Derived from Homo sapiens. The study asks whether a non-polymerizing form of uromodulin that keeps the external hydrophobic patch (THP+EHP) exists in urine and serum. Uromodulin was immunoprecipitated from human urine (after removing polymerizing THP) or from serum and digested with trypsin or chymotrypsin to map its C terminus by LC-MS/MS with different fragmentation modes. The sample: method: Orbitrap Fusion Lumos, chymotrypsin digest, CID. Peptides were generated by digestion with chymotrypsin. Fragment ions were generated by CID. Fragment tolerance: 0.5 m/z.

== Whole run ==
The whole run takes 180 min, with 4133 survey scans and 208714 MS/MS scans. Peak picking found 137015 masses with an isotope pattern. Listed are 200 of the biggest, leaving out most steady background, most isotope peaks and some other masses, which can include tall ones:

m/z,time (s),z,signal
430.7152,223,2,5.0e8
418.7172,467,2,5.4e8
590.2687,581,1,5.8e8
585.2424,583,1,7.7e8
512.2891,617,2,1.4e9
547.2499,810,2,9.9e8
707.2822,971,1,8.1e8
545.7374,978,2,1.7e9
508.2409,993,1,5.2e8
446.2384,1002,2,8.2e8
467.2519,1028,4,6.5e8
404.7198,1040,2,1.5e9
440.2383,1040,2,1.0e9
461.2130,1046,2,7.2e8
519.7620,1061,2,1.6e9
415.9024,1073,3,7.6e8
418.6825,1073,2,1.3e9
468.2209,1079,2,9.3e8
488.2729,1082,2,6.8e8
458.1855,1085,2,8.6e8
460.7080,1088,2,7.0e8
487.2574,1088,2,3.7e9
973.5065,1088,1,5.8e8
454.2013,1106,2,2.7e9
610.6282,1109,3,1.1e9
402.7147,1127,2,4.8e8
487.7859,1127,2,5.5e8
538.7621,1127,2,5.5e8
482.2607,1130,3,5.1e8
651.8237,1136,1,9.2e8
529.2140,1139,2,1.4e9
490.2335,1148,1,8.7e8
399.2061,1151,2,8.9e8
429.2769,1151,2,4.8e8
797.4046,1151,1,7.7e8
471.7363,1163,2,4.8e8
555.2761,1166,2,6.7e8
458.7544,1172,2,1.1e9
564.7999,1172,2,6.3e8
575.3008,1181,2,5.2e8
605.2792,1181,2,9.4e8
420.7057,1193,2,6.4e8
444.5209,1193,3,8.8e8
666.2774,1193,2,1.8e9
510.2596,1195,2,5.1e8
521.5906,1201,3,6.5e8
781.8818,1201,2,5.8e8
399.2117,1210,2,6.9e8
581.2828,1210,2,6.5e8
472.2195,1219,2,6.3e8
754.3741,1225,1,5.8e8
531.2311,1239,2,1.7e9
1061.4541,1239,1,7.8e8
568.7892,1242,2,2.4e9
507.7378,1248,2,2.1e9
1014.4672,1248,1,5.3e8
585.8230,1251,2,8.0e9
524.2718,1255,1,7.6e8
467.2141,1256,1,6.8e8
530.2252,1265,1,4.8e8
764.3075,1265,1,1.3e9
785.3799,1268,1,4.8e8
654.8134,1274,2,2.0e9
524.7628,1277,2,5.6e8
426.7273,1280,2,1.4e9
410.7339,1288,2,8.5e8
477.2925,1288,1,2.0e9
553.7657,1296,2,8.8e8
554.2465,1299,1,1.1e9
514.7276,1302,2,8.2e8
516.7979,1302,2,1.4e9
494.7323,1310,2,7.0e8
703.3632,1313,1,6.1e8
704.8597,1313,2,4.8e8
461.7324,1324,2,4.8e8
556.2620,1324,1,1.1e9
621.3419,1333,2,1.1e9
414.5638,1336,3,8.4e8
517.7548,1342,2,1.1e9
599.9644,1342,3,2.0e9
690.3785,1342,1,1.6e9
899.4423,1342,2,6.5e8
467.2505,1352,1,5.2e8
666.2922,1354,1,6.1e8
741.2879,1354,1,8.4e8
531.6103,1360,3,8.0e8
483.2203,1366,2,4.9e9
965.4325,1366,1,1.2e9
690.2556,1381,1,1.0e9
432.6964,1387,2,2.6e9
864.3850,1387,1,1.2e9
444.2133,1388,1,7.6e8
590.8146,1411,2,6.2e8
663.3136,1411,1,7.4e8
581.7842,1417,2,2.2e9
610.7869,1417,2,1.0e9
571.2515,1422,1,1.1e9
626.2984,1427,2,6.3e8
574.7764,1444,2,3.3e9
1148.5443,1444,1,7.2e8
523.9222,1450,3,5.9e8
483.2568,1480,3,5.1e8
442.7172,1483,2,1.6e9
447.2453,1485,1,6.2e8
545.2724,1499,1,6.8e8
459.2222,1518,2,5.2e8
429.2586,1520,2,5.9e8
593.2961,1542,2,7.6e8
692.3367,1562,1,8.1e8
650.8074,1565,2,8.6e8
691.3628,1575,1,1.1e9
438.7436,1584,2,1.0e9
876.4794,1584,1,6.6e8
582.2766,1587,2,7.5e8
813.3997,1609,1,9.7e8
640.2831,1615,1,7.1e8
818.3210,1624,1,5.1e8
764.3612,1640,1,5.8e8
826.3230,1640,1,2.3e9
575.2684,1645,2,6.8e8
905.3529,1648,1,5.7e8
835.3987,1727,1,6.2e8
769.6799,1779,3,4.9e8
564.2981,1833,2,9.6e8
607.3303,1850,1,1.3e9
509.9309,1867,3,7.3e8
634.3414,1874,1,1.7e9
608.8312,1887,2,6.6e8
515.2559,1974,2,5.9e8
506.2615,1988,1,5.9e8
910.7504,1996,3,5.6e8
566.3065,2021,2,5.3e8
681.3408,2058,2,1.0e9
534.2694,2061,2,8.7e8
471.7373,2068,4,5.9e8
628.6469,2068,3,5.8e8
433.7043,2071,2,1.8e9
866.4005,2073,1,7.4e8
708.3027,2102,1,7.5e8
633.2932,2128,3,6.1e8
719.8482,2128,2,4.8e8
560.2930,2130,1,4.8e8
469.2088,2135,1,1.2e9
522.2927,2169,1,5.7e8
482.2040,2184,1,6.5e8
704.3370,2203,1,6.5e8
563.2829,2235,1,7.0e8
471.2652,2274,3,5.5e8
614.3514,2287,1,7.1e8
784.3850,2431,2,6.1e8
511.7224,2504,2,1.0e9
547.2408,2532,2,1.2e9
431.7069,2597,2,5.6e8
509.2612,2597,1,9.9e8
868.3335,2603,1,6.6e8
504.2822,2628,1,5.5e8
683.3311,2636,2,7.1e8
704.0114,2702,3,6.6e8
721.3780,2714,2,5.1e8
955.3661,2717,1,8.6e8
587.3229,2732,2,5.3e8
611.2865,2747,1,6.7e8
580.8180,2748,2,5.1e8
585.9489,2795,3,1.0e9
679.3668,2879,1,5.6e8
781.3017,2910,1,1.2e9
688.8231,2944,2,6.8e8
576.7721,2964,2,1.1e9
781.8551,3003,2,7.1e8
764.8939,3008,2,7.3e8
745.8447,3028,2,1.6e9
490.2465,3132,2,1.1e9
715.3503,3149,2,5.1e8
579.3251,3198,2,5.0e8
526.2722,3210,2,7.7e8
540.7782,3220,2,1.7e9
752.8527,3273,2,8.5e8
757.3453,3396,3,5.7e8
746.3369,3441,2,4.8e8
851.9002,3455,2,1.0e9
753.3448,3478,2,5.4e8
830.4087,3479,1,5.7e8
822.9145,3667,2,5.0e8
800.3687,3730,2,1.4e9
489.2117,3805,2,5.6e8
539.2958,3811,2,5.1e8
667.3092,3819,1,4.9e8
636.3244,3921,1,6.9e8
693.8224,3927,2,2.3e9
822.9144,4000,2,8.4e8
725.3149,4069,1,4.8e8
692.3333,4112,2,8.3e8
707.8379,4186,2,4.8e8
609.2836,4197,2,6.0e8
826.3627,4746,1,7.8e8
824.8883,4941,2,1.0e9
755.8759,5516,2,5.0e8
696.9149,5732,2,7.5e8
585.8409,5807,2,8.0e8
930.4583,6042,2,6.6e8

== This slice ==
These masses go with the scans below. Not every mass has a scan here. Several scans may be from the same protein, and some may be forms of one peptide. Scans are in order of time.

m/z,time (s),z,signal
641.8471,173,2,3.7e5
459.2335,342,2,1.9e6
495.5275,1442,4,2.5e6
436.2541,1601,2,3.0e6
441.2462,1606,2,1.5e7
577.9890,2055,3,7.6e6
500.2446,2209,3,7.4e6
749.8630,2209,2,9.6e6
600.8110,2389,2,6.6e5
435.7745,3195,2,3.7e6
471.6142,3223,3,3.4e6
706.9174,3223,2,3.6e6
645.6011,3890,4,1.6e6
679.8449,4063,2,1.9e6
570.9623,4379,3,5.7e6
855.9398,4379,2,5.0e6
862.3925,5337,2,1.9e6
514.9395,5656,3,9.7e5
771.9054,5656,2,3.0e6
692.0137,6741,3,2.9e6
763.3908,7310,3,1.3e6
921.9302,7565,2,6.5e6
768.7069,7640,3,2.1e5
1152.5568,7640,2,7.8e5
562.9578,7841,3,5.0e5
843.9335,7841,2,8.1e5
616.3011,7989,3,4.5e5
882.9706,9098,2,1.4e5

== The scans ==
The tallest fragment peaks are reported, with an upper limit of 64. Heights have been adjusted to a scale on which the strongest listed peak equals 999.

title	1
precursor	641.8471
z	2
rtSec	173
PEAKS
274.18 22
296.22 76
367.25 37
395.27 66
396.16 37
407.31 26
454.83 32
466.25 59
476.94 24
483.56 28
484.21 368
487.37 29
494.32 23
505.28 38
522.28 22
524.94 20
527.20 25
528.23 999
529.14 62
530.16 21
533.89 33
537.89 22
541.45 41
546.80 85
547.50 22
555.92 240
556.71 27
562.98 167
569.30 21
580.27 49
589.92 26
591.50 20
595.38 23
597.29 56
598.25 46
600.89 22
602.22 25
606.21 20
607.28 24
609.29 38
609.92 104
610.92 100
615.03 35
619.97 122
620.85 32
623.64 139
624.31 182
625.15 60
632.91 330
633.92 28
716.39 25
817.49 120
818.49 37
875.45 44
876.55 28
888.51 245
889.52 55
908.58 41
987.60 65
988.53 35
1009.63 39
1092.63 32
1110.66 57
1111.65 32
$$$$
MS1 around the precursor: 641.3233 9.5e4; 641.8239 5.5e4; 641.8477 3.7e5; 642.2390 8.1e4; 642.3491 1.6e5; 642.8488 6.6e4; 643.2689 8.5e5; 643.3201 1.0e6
Best match: TGHVAGTRKTTPG
Reliability: firm, 99%
From: Nicotinate-nucleotide pyrophosphorylase [carboxylating] (QPRT, Q15274)
Explained peaks:
ion	m/z
precursor-H2O 2+	632.91
y9	888.51
b11 2+	555.92
b7	624.31
y11 2+	562.98
y8	817.49
b11-H2O 2+	546.80
b3	296.22
b4	395.27
y10	987.60
b7 isotope	625.15
b5	466.25
b11	1110.66
y9 isotope	889.52
b9	908.58
b10	1009.63
b6-H2O	505.28
a4	367.25
y8 isotope	818.49
y10 isotope	988.53
b11-H2O	1092.63
b11 isotope	1111.65
y10 2+	494.32
y3	274.18

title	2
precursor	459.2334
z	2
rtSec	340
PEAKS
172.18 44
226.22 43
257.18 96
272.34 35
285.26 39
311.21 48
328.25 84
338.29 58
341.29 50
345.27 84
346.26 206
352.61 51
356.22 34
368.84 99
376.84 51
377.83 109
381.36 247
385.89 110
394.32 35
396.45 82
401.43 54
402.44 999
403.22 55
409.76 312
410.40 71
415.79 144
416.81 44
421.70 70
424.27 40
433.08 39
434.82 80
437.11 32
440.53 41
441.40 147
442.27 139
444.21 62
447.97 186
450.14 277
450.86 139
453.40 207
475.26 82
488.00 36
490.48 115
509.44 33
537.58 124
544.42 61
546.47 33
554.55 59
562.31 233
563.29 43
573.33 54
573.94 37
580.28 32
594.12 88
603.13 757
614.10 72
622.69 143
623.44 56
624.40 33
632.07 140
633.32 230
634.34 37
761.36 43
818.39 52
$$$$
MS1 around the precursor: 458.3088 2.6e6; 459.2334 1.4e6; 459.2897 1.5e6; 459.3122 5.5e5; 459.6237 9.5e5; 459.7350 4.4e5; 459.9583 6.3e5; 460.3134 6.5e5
Best match: VGGAASHRY
Reliability: firm, 99%
From: Nicotinate-nucleotide pyrophosphorylase [carboxylating] (QPRT, Q15274)
Explained peaks:
ion	m/z
y8 2+	409.76
precursor-H2O 2+	450.14
y7 2+	381.36
y4	562.31
y5	633.32
b8 2+	368.84
y3	475.26
y8	818.39
y7	761.36
y4 isotope	563.29
b4	285.26
y5 isotope	634.34
b5	356.22
b7	580.28

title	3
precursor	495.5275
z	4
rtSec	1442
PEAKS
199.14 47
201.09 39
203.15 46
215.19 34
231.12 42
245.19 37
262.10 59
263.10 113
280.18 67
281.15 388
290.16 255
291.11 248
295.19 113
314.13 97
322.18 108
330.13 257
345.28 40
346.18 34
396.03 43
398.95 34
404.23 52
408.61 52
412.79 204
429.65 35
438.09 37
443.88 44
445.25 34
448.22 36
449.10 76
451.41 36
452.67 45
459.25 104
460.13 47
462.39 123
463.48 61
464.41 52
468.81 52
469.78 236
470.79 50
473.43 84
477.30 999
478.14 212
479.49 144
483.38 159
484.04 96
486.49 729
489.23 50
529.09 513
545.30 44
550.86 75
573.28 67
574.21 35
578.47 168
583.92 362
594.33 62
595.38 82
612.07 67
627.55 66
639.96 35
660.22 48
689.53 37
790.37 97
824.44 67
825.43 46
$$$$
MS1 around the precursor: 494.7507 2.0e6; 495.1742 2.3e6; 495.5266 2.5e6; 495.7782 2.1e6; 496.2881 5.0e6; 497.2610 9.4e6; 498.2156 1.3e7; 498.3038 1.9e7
Best match: VMVKDNHVVAAGGVEKAVR
Reliability: firm, 99%
From: Nicotinate-nucleotide pyrophosphorylase [carboxylating] (QPRT, Q15274)
Explained peaks:
ion	m/z
y11 2+	529.09
y17 3+	583.92
b3	330.13
y14 3+	469.78
b7 2+	412.79
y12 2+	578.47
y10 2+	479.49
b8 2+	462.39
y4	473.43
b5	573.28
b7	824.44
a2	203.15
y9 2+	443.88
b2	231.12
y3	345.28
b14 2+	689.53
b13 2+	639.96

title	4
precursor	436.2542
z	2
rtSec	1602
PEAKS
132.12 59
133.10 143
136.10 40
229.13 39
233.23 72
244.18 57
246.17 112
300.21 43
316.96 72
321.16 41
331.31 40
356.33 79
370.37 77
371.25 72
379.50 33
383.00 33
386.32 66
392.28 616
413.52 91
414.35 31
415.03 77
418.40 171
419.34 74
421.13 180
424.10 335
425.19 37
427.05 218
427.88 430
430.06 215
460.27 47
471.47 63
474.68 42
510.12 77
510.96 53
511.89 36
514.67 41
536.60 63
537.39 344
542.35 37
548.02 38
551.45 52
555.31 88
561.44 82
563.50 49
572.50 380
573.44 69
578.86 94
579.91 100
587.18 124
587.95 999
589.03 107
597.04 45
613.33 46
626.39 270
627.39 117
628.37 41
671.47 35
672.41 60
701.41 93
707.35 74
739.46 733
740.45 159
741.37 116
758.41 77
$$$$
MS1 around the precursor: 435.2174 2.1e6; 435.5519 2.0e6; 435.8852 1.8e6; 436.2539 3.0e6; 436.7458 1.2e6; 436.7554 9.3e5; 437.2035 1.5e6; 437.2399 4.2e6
Best match: LGERVALN
Reliability: firm, 99%
From: Nicotinate-nucleotide pyrophosphorylase [carboxylating] (QPRT, Q15274)
Explained peaks:
ion	m/z
b7	739.46
y5	572.50
b5-H2O	537.39
b6	626.39
y1	133.10
b6 isotope	627.39
y2	246.17
y6	701.41
b5	555.31
y7	758.41
y5 isotope	573.44
y2-NH3	229.13

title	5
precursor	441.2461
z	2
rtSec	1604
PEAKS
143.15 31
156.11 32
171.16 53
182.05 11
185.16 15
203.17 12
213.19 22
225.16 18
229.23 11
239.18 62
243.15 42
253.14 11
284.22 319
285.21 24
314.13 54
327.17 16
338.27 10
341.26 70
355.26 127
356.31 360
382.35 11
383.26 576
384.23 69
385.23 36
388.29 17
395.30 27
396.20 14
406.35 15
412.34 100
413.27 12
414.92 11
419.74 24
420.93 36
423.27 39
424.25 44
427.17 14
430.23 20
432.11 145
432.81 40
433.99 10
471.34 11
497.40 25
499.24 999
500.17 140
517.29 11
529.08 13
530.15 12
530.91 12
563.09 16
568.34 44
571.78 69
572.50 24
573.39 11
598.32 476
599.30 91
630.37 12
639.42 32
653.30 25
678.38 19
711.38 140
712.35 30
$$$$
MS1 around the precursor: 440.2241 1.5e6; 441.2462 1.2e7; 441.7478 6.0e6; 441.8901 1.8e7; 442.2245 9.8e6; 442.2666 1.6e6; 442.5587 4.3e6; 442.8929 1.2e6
Best match: GLLVGGAASH
Reliability: firm, 99%
From: Nicotinate-nucleotide pyrophosphorylase [carboxylating] (QPRT, Q15274)
Explained peaks:
ion	m/z
y6	499.24
b4	383.26
y7	598.32
y8 2+	356.31
b3	284.22
precursor-H2O 2+	432.11
y6 isotope	500.17
y8	711.38
a4	355.26
a5	412.34
y7 isotope	599.30
b4 isotope	384.23
y3	314.13
b2	171.16
b7	568.34
y5-H2O	424.25
y2	243.15
y4	385.23
y1	156.11
b8	639.42
a2	143.15
y8 isotope	712.35
b6	497.40

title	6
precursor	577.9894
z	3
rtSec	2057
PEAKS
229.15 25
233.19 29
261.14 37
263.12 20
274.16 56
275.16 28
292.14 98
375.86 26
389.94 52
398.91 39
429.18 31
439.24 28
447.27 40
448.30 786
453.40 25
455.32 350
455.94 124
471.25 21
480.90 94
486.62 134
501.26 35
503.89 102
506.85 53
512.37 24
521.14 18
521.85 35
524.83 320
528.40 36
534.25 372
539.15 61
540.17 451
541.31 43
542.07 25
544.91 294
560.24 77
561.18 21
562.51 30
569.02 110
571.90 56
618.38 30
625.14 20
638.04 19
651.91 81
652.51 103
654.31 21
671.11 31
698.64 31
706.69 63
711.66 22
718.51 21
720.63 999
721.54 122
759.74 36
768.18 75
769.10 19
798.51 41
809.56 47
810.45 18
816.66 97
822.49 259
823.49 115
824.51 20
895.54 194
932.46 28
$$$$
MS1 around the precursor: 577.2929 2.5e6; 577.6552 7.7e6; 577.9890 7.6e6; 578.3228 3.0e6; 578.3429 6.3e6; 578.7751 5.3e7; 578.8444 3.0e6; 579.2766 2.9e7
Best match: VPVARVAEVRGPAHC[+57.0215]L isolated at M+1
Reliability: firm, 99%
From: Nicotinate-nucleotide pyrophosphorylase [carboxylating] (QPRT, Q15274)
Explained peaks:
ion	m/z
b14 2+	720.63
b15 3+	534.25
y8 2+	455.32
y15 3+	544.91
b8	822.49
b8 isotope	823.49
y2	292.14
y15 2+	816.66
b14 3+	480.90
b13 2+	651.91
y2-H2O	274.16
y3	429.18
y13 2+	718.51
y6	654.31

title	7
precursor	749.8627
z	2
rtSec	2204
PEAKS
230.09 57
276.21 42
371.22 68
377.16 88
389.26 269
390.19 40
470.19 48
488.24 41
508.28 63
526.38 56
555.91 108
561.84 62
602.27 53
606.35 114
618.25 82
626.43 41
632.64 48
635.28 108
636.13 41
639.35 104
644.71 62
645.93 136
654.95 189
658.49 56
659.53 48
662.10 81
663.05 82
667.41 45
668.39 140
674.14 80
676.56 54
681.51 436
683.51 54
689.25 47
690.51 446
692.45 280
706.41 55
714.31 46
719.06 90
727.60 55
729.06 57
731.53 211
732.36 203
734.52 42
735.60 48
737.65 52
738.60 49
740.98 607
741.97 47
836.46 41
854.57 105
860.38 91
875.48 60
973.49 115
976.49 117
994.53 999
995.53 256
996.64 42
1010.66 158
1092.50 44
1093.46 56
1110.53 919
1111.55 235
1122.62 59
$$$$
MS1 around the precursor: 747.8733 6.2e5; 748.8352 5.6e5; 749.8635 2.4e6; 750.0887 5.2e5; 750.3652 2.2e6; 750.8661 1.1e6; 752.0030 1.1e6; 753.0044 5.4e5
Best match: DNFKPEELHPTAT
Reliability: firm, 99%
From: Nicotinate-nucleotide pyrophosphorylase [carboxylating] (QPRT, Q15274)
Explained peaks:
ion	m/z
y9	994.53
b9	1110.53
precursor-H2O 2+	740.98
b12 2+	690.51
b12-H2O 2+	681.51
y12 2+	692.45
y4	389.26
y9 isotope	995.53
b9 isotope	1111.55
b11 2+	654.95
y9-H2O	976.49
b8	973.49
b9 2+	555.91
y11 2+	635.28
y6	639.35
b7	860.38
b3	377.16
y4-H2O	371.22
y5-H2O	508.28
y10 2+	561.84
y10	1122.62
b2	230.09
b9-NH3	1093.46
y5	526.38
b5	602.27
b6-NH3	714.31
b9-H2O	1092.50
b4-NH3	488.24
y4 isotope	390.19

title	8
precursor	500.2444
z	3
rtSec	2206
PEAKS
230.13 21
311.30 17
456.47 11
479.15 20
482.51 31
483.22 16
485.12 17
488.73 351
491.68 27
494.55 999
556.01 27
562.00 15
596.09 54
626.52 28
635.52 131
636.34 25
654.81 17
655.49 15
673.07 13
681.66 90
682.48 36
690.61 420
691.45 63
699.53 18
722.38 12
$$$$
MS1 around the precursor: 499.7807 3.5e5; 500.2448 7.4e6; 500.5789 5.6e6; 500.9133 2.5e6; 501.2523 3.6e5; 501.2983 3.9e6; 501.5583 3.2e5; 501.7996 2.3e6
The same neutral mass as scan 7, in a different charge state and at about the same time. The peaks in common include that scan's b2, b9 2+, b12 2+ and y11 2+.
Best match: DNFKPEELHPTAT
Reliability: good, 90%
From: Nicotinate-nucleotide pyrophosphorylase [carboxylating] (QPRT, Q15274)
Explained peaks:
ion	m/z
precursor-H2O 3+	494.55
b12 2+	690.61
y9-H2O 2+	488.73
y11 2+	635.52
b12-H2O 2+	681.66
y11-H2O 2+	626.52
b9 2+	556.01
b2	230.13

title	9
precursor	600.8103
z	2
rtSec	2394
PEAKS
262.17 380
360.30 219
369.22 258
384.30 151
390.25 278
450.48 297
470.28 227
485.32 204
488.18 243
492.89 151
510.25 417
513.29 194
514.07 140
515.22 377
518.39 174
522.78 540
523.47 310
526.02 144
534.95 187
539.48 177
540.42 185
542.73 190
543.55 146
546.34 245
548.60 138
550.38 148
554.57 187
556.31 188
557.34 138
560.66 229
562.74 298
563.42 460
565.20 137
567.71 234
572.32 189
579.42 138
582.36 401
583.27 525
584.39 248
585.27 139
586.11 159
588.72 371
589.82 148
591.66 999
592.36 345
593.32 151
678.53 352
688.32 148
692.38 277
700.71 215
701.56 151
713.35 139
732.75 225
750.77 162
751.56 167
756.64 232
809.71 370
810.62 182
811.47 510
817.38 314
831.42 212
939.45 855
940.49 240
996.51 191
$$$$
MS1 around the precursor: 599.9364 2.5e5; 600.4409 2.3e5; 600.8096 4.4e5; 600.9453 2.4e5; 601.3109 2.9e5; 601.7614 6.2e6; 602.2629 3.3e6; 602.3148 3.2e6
Best match: AAAAVEAARGAGW
Reliability: firm, 99%
From: Nicotinate-nucleotide pyrophosphorylase [carboxylating] (QPRT, Q15274)
Explained peaks:
ion	m/z
precursor-H2O 2+	591.66
b11	939.45
b9	811.47
y2	262.17
y8	817.38
y4	390.25
y5	546.34
b11 isotope	940.49
a6 or y10-H2O 2+	485.32
b6	513.29
b12	996.51
b5	384.30
y7	688.32

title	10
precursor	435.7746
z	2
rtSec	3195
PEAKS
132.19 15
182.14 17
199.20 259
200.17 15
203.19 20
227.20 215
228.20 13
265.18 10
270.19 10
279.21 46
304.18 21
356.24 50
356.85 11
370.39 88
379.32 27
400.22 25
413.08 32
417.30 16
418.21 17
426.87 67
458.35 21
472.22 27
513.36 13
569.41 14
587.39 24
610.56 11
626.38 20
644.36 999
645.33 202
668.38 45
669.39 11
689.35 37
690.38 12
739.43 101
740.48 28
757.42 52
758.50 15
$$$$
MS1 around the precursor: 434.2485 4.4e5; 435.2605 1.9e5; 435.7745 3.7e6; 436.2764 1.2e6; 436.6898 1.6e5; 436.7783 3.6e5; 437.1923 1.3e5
Best match: LLGERVAL
Reliability: firm, 99%
From: Nicotinate-nucleotide pyrophosphorylase [carboxylating] (QPRT, Q15274)
Explained peaks:
ion	m/z
y6	644.36
a2	199.20
b2	227.20
y6 isotope	645.33
b7	739.43
b7 2+ or y7-H2O 2+	370.39
precursor-H2O 2+	426.87
y7	757.42
b6	668.38
y7 2+	379.32
y5	587.39
y4	458.35
y6-H2O	626.38
y7 isotope	758.50
b6 isotope	669.39

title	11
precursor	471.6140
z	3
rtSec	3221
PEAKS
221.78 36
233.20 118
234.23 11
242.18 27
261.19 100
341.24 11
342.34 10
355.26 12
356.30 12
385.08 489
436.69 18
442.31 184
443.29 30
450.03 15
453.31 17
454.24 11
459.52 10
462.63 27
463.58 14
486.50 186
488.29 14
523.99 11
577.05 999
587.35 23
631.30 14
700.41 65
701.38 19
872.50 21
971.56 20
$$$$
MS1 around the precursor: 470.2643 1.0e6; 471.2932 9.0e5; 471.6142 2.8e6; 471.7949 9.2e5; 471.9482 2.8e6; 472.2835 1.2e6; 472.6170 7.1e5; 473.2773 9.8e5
Best match: FLPEGSKLVPVAR
Reliability: good, 90%
From: Nicotinate-nucleotide pyrophosphorylase [carboxylating] (QPRT, Q15274)
Explained peaks:
ion	m/z
y11 2+	577.05
y11 3+	385.08
b9 2+	486.50
y4	442.31
a2	233.20
b2	261.19
y4 2+	221.78
y4 isotope	443.29
b8	872.50
b9	971.56
b6	631.30

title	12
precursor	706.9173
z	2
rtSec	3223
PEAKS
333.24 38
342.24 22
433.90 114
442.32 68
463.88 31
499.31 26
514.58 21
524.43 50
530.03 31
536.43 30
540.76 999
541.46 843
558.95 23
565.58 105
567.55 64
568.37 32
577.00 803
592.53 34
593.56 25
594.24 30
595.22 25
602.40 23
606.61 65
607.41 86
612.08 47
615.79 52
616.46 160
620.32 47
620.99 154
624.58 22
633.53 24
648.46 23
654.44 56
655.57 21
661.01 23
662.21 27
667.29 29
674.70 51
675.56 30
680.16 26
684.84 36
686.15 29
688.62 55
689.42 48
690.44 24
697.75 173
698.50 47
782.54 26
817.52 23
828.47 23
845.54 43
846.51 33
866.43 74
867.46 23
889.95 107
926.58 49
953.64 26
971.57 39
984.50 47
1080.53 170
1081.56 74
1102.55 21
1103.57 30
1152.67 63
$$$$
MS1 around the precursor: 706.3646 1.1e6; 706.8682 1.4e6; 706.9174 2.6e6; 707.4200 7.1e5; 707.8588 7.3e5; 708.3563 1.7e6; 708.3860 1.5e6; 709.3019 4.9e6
The same neutral mass as scan 11, at another charge and at about the same time. Shared peaks include scan 11's b9, y4 and y11 2+.
Best match: FLPEGSKLVPVAR
Reliability: firm, 99%
From: Nicotinate-nucleotide pyrophosphorylase [carboxylating] (QPRT, Q15274)
Explained peaks:
ion	m/z
y5	541.46
y11 2+	577.00
precursor-H2O 2+	697.75
y4	442.32
y11	1152.67
y6	654.44
y9	926.58
b9	971.57
b9-H2O	953.64
y7	782.54
y6 isotope	655.57

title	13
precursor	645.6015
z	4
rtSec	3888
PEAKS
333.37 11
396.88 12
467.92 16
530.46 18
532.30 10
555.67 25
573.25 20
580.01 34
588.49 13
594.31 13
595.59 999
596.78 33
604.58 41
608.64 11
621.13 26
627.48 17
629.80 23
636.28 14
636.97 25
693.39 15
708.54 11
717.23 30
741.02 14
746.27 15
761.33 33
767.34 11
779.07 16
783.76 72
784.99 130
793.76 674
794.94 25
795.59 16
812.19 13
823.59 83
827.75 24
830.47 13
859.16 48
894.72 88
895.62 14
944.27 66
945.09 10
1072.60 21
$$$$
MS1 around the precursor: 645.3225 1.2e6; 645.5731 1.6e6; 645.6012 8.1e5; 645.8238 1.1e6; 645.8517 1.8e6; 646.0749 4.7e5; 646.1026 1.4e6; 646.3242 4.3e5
Best match: VKDNHVVAAGGVEKAVRAARQAADF
Reliability: firm, 99%
From: Nicotinate-nucleotide pyrophosphorylase [carboxylating] (QPRT, Q15274)
Explained peaks:
ion	m/z
b18-H2O 3+	595.59
y23 3+	784.99
y18 2+	894.72
y16 2+	823.59
y19 2+	944.27
y17 2+	859.16
y13 2+	717.23
y24 3+	827.75

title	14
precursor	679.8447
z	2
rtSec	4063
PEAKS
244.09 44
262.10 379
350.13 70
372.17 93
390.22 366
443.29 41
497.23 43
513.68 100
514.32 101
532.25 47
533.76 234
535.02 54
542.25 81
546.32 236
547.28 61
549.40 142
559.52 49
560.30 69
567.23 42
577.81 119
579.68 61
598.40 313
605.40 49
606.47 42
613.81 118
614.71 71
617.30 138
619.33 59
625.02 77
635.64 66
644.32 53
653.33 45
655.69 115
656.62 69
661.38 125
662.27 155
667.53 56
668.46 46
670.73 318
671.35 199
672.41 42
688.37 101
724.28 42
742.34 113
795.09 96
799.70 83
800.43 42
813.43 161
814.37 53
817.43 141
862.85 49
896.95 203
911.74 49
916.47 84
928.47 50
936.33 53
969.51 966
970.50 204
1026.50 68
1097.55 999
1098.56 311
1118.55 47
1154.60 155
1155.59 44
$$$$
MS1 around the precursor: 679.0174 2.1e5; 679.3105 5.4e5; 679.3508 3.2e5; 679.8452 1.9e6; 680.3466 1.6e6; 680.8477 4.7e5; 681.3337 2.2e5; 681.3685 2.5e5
Relative to scan 9, the neutral mass is about 158.07 Da heavier. The peaks in common include scan 9's y2, y4, y5, y7 and y8. Moved by the same mass: scan 9's b5 to 542.25 (b7 here), b9 to 969.51 (b11 here), b11 to 1097.55 (b13 here), b12 to 1154.60 (b14 here).
Best match: SAAAAAVEAARGAGW
Reliability: firm, 99%
From: Nicotinate-nucleotide pyrophosphorylase [carboxylating] (QPRT, Q15274)
Explained peaks:
ion	m/z
b13	1097.55
b11	969.51
y2	262.10
y4	390.22
precursor-H2O 2+	670.73
b13 isotope	1098.56
y5	546.32
b10	813.43
b14	1154.60
b13 2+	549.40
y8	817.43
y6	617.30
b14 2+	577.81
b9	742.34
y7	688.37
b5	372.17
y9	916.47
b7	542.25
b12	1026.50
y5 isotope	547.28
b10 isotope	814.37
b8-H2O	653.33
b14 isotope	1155.59
y2-H2O	244.09
y8-NH3	800.43
b9-H2O	724.28
b6	443.29

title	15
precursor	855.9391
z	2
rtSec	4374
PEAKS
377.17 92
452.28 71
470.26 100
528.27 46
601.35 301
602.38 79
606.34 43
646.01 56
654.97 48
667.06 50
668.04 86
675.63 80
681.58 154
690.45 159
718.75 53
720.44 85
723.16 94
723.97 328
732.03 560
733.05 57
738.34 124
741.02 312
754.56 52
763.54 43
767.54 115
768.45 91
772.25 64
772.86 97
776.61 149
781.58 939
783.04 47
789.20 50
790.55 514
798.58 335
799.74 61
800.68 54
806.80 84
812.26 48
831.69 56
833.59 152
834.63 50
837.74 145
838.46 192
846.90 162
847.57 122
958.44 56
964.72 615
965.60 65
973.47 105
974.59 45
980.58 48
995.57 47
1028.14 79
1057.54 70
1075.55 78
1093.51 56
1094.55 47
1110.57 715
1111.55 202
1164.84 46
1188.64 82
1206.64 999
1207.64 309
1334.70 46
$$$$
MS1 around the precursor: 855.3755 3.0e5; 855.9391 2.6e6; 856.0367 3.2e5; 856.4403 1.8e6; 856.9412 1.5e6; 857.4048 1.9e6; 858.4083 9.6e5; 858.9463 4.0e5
Relative to scan 7, this peptide measures about 212.15 Da heavier. Recurring here: that scan's b3, b8, b9 and b12 2+. Shifted by that mass, divided by the ion's charge: scan 7's y4 to 601.35 (y6 here), y5 to 738.34 (y7 here), y9 to 1206.64 (y11 here), y10 to 1334.70 (y12 here), y10 2+ to 668.04 (y12 2+ here).
Best match: DNFKPEELHPTATVL
Reliability: firm, 99%
From: Nicotinate-nucleotide pyrophosphorylase [carboxylating] (QPRT, Q15274)
Explained peaks:
ion	m/z
y11	1206.64
b9	1110.57
b14 2+	790.55
y14 2+	798.58
b13 2+	741.02
y6	601.35
b9 isotope	1111.55
precursor-H2O 2+	846.90
b12 2+	690.45
y8-H2O	833.59
y7	738.34
b8	973.47
b3	377.17
y12 2+	668.04
y7-H2O	720.44
y11-H2O	1188.64
b9-NH3	1093.51
y8-H2O isotope	834.63
y9	980.58
b9-NH3 isotope	1094.55
y12	1334.70
b8 isotope	974.59

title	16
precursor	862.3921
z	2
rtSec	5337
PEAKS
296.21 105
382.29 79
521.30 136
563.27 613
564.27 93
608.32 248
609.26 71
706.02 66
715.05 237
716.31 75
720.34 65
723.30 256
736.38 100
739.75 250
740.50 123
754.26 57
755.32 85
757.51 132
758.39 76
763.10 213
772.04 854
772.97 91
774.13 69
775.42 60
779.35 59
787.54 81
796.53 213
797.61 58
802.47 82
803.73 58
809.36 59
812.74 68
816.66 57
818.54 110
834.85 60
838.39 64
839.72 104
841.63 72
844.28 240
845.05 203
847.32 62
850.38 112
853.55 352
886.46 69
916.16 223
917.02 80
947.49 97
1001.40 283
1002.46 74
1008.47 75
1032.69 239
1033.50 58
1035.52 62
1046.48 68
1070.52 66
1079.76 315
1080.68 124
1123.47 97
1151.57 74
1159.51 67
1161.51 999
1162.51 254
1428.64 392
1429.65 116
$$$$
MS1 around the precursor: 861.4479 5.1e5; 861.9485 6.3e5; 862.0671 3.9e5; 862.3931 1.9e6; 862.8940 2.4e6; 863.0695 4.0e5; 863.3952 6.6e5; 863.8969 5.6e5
Best match: VDSWLREDC[+57.0215]PGLNY
Reliability: firm, 99%
From: Nicotinate-nucleotide pyrophosphorylase [carboxylating] (QPRT, Q15274)
Explained peaks:
ion	m/z
b9	1161.51
b13 2+	772.04
y5	563.27
b12	1428.64
precursor-H2O 2+	853.55
b8	1001.40
y6	723.30
b9 isotope	1162.51
b12 2+	715.05
b6	757.51
b6-NH3	740.50
b12 isotope	1429.65
y2	296.21
y9	1123.47
y5 isotope	564.27
y12 2+	755.32
b6 isotope	758.39
b8 isotope	1002.46
b7	886.46
y7	838.39

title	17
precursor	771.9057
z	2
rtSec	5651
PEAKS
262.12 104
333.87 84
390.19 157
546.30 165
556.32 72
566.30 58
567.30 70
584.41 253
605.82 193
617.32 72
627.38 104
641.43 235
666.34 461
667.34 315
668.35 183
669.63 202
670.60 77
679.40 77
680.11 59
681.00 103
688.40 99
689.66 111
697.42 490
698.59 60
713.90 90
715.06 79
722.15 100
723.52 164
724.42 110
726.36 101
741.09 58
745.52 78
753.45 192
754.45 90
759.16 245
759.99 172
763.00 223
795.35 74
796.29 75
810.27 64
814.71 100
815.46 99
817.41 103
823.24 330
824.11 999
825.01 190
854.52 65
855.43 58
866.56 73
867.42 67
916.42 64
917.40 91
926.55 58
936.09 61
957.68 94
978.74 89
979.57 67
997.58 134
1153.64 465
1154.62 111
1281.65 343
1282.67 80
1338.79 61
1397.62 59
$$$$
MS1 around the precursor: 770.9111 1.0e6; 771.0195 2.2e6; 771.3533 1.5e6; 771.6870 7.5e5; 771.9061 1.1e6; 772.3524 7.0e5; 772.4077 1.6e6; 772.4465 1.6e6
Against scan 14, the neutral mass is about 184.12 Da heavier. Shared peaks include that scan's y2, y4, y5, y6, y7, y8 and y9. Shifted by that mass: scan 14's b5 to 556.32 (b7 here), b6 to 627.38 (b8 here), b7 to 726.36 (b9 here), b9 to 926.55 (b11 here), b10 to 997.58 (b12 here).
Best match: IASAAAAAVEAARGAGW
Reliability: firm, 99%
From: Nicotinate-nucleotide pyrophosphorylase [carboxylating] (QPRT, Q15274)
Explained peaks:
ion	m/z
b13	1153.64
b15	1281.65
b15 2+	641.43
precursor-H2O 2+	763.00
b14 2+	605.82
y5	546.30
y4	390.19
b12	997.58
b13 isotope	1154.62
y2	262.12
b8	627.38
y8	817.41
b9	726.36
y7	688.40
b15 isotope	1282.67
y6	617.32
b7	556.32
y9	916.42
b16	1338.79
y15 2+	680.11
b10	855.43
b11	926.55

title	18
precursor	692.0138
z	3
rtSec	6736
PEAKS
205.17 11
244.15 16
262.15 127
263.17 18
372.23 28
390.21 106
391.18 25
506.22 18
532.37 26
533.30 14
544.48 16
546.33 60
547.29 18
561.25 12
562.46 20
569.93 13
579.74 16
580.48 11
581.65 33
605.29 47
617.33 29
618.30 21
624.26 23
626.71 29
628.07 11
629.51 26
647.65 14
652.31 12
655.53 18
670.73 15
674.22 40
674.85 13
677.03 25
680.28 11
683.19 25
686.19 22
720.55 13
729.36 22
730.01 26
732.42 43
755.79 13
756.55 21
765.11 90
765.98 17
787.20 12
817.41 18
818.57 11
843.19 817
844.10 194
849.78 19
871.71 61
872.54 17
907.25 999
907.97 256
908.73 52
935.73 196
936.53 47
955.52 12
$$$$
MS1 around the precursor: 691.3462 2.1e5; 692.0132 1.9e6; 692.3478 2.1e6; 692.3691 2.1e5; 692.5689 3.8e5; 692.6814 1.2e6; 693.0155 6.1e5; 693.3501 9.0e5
Against scan 17, the neutral mass is about 531.22 Da heavier. The peaks in common include scan 17's y2, y4, y5 and y6. Shifted by that mass, divided by the ion's charge: scan 17's b14 2+ to 871.71 (b19 2+ here), b15 2+ to 907.25 (b20 2+ here).
Best match: ARC[+57.0215]SGIASAAAAAVEAARGAGW
Reliability: firm, 99%
From: Nicotinate-nucleotide pyrophosphorylase [carboxylating] (QPRT, Q15274)
Explained peaks:
ion	m/z
b20 2+	907.25
b18 2+	843.19
b21 2+	935.73
y2	262.15
y4	390.21
b17 2+	765.11
b19 2+	871.71
y5	546.33
y6	617.33
y4-H2O	372.23
b5	532.37
b14 2+	629.51
y4 isotope	391.18
b16 2+	729.36
y5 isotope	547.29

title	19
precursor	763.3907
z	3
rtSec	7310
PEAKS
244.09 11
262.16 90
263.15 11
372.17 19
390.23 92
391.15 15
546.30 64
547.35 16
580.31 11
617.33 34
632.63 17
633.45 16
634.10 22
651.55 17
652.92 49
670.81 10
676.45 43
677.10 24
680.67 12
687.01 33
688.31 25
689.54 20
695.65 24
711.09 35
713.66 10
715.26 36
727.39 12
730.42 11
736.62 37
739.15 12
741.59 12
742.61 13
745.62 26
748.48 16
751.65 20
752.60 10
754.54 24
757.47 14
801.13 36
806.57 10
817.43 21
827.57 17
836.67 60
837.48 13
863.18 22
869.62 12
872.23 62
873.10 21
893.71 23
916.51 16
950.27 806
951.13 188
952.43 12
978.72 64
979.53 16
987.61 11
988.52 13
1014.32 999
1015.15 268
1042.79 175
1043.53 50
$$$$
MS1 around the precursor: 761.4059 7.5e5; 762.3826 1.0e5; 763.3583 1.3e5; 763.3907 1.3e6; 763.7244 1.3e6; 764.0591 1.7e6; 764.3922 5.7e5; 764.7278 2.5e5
Relative to scan 18, this peptide measures about 214.13 Da heavier. Shared peaks include scan 18's y2, y4, y5 and y6. Moved by the same mass, divided by the ion's charge: that scan's b14 2+ to 736.62 (b16 2+ here), b16 2+ to 836.67 (b18 2+ here), b17 2+ to 872.23 (b19 2+ here), b18 2+ to 950.27 (b20 2+ here), b19 2+ to 978.72 (b21 2+ here).
Best match: TLARC[+57.0215]SGIASAAAAAVEAARGAGW
Reliability: firm, 99%
From: Nicotinate-nucleotide pyrophosphorylase [carboxylating] (QPRT, Q15274)
Explained peaks:
ion	m/z
b22 2+	1014.32
b20 2+	950.27
b23 2+	1042.79
y4	390.23
y2	262.16
b21 2+	978.72
y5	546.30
b19 2+	872.23
b18 2+	836.67
b16 2+	736.62
y6	617.33
b15 2+	687.01
y7	688.31
y8	817.43
y5 isotope	547.35
y4 isotope	391.15

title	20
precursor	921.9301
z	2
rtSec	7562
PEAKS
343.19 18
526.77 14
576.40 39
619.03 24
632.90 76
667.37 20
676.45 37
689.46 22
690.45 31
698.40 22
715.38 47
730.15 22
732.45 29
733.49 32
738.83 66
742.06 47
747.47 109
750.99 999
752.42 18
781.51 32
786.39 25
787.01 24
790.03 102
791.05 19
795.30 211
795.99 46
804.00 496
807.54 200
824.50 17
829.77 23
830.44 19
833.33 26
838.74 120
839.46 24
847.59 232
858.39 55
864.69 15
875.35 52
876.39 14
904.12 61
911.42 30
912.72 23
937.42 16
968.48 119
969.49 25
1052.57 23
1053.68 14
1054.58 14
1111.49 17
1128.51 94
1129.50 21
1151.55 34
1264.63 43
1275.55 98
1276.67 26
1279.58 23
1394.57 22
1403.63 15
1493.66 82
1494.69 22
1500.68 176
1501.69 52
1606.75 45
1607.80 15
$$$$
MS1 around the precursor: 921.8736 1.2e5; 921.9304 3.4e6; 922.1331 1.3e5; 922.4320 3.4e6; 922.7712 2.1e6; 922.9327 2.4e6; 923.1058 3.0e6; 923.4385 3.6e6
Best match: DNLPQFC[+57.0215]GPHIDVISM
Reliability: firm, 99%
From: Nicotinate-nucleotide pyrophosphorylase [carboxylating] (QPRT, Q15274)
Explained peaks:
ion	m/z
y13 2+	750.99
b14 2+	804.00
b15 2+	847.59
y14 2+	807.54
y13	1500.68
y9	968.48
b13 2+	747.47
y11	1275.55
y10	1128.51
b13	1493.66
b7-NH3	858.39
b7	875.35
y13 isotope	1501.69
b6	715.38
b14	1606.75
y8	911.42
y11 isotope	1276.67
y9 isotope	969.49
b11	1279.58
b6-NH3	698.40
b13 isotope	1494.69
b12	1394.57
y10 isotope	1129.50
b3	343.19
b14 isotope	1607.80
b7 isotope	876.39

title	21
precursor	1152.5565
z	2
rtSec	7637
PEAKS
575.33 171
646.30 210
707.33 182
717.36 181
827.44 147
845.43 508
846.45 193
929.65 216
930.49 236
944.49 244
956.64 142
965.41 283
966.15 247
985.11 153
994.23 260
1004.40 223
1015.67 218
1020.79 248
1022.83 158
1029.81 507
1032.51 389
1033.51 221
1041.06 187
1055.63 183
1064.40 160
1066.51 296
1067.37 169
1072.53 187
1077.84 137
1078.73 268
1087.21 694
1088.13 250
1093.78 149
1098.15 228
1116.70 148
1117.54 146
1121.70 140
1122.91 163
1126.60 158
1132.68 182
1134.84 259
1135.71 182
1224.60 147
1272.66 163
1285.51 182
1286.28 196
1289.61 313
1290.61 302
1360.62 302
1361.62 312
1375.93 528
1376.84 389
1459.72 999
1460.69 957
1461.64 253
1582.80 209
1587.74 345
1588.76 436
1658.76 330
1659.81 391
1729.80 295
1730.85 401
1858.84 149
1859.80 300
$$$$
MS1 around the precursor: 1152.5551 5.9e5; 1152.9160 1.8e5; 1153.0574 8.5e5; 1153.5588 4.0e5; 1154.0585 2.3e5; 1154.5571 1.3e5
Best match: KVEVEC[+57.0215]SSLQEAVQAAEAGADL
Reliability: firm, 99%
From: Nicotinate-nucleotide pyrophosphorylase [carboxylating] (QPRT, Q15274)
Explained peaks:
ion	m/z
b13	1459.72
b13 isotope	1460.69
b21 2+	1087.21
y9	845.43
b15 isotope	1659.81
b9	1032.51
b14	1587.74
b15	1658.76
b11	1289.61
b12 isotope	1361.62
b12	1360.62
b11 isotope	1290.61
b16	1729.80
y10	944.49
b9 isotope	1033.51
y7	646.30
y9 isotope	846.45
y8	717.36
y6	575.33
y13	1272.66
b17	1858.84
y9-H2O	827.44

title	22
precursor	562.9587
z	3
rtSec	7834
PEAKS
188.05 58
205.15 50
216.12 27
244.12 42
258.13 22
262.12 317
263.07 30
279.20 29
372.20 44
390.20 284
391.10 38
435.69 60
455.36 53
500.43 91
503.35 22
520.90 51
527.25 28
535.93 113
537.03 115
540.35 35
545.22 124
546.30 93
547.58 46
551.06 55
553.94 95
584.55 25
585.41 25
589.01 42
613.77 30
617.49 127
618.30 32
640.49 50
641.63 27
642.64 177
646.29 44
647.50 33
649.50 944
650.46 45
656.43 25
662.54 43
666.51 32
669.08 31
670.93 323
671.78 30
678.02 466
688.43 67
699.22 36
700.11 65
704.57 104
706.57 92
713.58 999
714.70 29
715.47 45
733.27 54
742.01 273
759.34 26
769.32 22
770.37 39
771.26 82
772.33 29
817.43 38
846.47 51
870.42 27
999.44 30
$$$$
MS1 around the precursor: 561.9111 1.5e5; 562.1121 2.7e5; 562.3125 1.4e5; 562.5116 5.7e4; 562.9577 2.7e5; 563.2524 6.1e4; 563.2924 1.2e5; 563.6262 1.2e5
Relative to scan 17, the neutral mass is about 144.06 Da heavier. The peaks in common include scan 17's y2, y4, y6, y7 and y8. Moved by the same mass, divided by the ion's charge: scan 17's b8 to 771.26 (b10 here), b9 to 870.42 (b11 here), b10 to 999.44 (b12 here), b14 2+ to 678.02 (b16 2+ here), b15 2+ to 713.58 (b17 2+ here).
Best match: SGIASAAAAAVEAARGAGW
Reliability: firm, 99%
From: Nicotinate-nucleotide pyrophosphorylase [carboxylating] (QPRT, Q15274)
Explained peaks:
ion	m/z
b17 2+	713.58
b15 2+	649.50
b16 2+	678.02
y15-H2O 2+	670.93
y2	262.12
y4	390.20
b18 2+	742.01
y6	617.49
b13 2+	535.93
b17-H2O 2+	704.57
y16-H2O 2+	706.57
b12 2+	500.43
b10	771.26
y7	688.43
y1	205.15
y16 2+	715.47
y4-H2O	372.20
y4 isotope	391.10
y8	817.43
b7-H2O	540.35
y6 isotope	618.30
b12	999.44
b10 isotope	772.33
b11	870.42
b3	258.13

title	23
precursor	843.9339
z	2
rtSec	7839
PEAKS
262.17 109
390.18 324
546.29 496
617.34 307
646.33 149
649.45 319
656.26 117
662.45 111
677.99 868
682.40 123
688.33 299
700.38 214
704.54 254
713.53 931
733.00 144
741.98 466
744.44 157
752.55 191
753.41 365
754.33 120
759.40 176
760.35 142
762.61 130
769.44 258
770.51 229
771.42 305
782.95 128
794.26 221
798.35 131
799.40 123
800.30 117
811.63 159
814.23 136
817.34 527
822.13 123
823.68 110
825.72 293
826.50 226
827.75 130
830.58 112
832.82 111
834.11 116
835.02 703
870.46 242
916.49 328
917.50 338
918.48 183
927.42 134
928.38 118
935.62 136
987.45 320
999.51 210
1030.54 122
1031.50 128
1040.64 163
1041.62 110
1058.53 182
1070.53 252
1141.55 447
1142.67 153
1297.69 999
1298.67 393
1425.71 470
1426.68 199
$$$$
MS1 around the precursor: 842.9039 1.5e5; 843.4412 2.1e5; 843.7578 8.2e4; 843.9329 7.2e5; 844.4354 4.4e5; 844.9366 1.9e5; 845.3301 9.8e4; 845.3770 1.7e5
The same neutral mass as scan 22, in a different charge state and at about the same time. Shared peaks include that scan's b16 2+, b17 2+, b18 2+, y2, y4, y6, y7 and y8.
Best match: SGIASAAAAAVEAARGAGW
Reliability: firm, 99%
From: Nicotinate-nucleotide pyrophosphorylase [carboxylating] (QPRT, Q15274)
Explained peaks:
ion	m/z
b15	1297.69
b17 2+	713.53
b16 2+	677.99
precursor-H2O 2+	835.02
y8	817.34
y5	546.29
b17	1425.71
b18 2+	741.98
b14	1141.55
b15 isotope	1298.67
b10-H2O	753.41
y9	916.49
y4	390.18
y10	987.45
b15 2+	649.45
y6	617.34
b10	771.42
y7	688.33
b13	1070.53
b11	870.46
b9	700.38
b12	999.51
b17 isotope	1426.68
y11	1058.53
b14 isotope	1142.67
b9-H2O	682.40
b10-H2O isotope	754.33
y2	262.17

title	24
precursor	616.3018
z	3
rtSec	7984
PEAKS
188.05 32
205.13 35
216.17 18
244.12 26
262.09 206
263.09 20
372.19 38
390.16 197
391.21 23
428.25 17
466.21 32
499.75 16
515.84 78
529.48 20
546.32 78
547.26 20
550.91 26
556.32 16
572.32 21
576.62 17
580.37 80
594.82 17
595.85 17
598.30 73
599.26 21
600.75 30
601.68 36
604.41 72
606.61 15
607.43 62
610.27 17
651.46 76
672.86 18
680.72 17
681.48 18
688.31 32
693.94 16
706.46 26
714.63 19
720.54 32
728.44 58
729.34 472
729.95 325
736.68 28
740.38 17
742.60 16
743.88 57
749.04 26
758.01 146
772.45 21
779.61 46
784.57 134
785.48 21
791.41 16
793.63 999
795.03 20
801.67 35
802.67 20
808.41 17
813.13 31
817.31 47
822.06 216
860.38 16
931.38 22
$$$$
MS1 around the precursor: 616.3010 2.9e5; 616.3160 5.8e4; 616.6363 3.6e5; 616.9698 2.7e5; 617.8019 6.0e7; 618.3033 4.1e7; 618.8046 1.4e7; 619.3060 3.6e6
Compared with scan 22, the neutral mass is about 160.03 Da heavier. Recurring here: that scan's y1, y2, y4, y7 and y8. Shifted by that mass, divided by the ion's charge: that scan's b10 to 931.38 (b11 here), b12 2+ to 580.37 (b13 2+ here), b15 2+ to 729.34 (b16 2+ here), b16 2+ to 758.01 (b17 2+ here), b17 2+ to 793.63 (b18 2+ here).
Best match: C[+57.0215]SGIASAAAAAVEAARGAGW
Reliability: firm, 99%
From: Nicotinate-nucleotide pyrophosphorylase [carboxylating] (QPRT, Q15274)
Explained peaks:
ion	m/z
b18 2+	793.63
b16 2+	729.34
b19 2+	822.06
y2	262.09
y4	390.16
b17 2+	758.01
b18-H2O 2+	784.57
b13 2+	580.37
b12 2+	515.84
y5	546.32
b15 2+	651.46
y8	817.31
y4-H2O	372.19
y1	205.13
y7	688.31
b11 2+	466.21
y13 2+	600.75
y2-H2O	244.12
y4 isotope	391.21
b11	931.38
y5 isotope	547.26
b10	860.38

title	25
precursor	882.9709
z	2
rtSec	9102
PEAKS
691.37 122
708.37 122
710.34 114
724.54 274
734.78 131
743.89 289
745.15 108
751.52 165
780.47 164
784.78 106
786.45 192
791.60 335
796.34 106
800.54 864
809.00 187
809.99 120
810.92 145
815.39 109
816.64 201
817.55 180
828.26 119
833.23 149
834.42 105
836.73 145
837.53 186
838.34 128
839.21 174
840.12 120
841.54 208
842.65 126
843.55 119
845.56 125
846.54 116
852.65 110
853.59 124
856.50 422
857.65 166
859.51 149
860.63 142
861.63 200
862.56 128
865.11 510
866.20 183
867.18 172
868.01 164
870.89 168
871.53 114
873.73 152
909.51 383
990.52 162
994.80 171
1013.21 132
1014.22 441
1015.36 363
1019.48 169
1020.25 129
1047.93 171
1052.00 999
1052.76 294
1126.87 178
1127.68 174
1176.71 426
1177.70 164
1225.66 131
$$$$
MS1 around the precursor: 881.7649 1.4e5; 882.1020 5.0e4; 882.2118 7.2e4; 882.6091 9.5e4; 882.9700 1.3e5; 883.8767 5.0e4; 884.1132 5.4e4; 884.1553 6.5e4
Best match: AKSPGVLAGQPFFDAIF
Reliability: fair, 70%
Other candidates: something else - speculative, 30%
From: Nicotinate-nucleotide pyrophosphorylase [carboxylating] (QPRT, Q15274), if the peptide is right
Explained peaks:
ion	m/z
b16 2+	800.54
y7	856.50
b10	909.51
b8	724.54
y7 isotope	857.65
y11	1225.66

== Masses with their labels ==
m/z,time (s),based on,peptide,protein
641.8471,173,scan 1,TGHVAGTRKTTPG,QPRT
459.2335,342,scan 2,VGGAASHRY,QPRT
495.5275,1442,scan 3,VMVKDNHVVAAGGVEKAVR,QPRT
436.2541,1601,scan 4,LGERVALN,QPRT
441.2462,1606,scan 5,GLLVGGAASH,QPRT
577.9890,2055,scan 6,VPVARVAEVRGPAHC[+57.0215]L isolated at M+1,QPRT
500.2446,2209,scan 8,DNFKPEELHPTAT,QPRT
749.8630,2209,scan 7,DNFKPEELHPTAT,QPRT
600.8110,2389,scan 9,AAAAVEAARGAGW,QPRT
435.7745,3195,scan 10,LLGERVAL,QPRT
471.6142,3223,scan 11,FLPEGSKLVPVAR,QPRT
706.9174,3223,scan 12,FLPEGSKLVPVAR,QPRT
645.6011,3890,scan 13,VKDNHVVAAGGVEKAVRAARQAADF,QPRT
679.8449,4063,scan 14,SAAAAAVEAARGAGW,QPRT
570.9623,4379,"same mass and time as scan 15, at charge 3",DNFKPEELHPTATVL,QPRT
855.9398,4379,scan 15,DNFKPEELHPTATVL,QPRT
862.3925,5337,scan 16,VDSWLREDC[+57.0215]PGLNY,QPRT
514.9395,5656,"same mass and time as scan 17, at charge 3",IASAAAAAVEAARGAGW,QPRT
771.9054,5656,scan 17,IASAAAAAVEAARGAGW,QPRT
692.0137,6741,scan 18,ARC[+57.0215]SGIASAAAAAVEAARGAGW,QPRT
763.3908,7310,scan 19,TLARC[+57.0215]SGIASAAAAAVEAARGAGW,QPRT
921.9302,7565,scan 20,DNLPQFC[+57.0215]GPHIDVISM,QPRT
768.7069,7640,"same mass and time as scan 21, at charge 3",KVEVEC[+57.0215]SSLQEAVQAAEAGADL,QPRT
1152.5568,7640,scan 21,KVEVEC[+57.0215]SSLQEAVQAAEAGADL,QPRT
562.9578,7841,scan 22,SGIASAAAAAVEAARGAGW,QPRT
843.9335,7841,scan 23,SGIASAAAAAVEAARGAGW,QPRT
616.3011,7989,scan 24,C[+57.0215]SGIASAAAAAVEAARGAGW,QPRT
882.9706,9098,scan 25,AKSPGVLAGQPFFDAIF (uncertain),"QPRT, if the peptide is right"

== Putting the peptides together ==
- Scans 1, 2, 3, 4, 5, 6, 7, 8, 9, 10, 11, 12, 13, 14, 15, 16, 17, 18, 19, 20, 21, 22, 23 and 24: 21 peptides of Nicotinate-nucleotide pyrophosphorylase [carboxylating] (QPRT, Q15274). These scans cover residues 19-32, 74-143, 151-162, 168-194, 197-218, 222-236 and 254-269 of its 297 residues. Scan 25 may belong here too.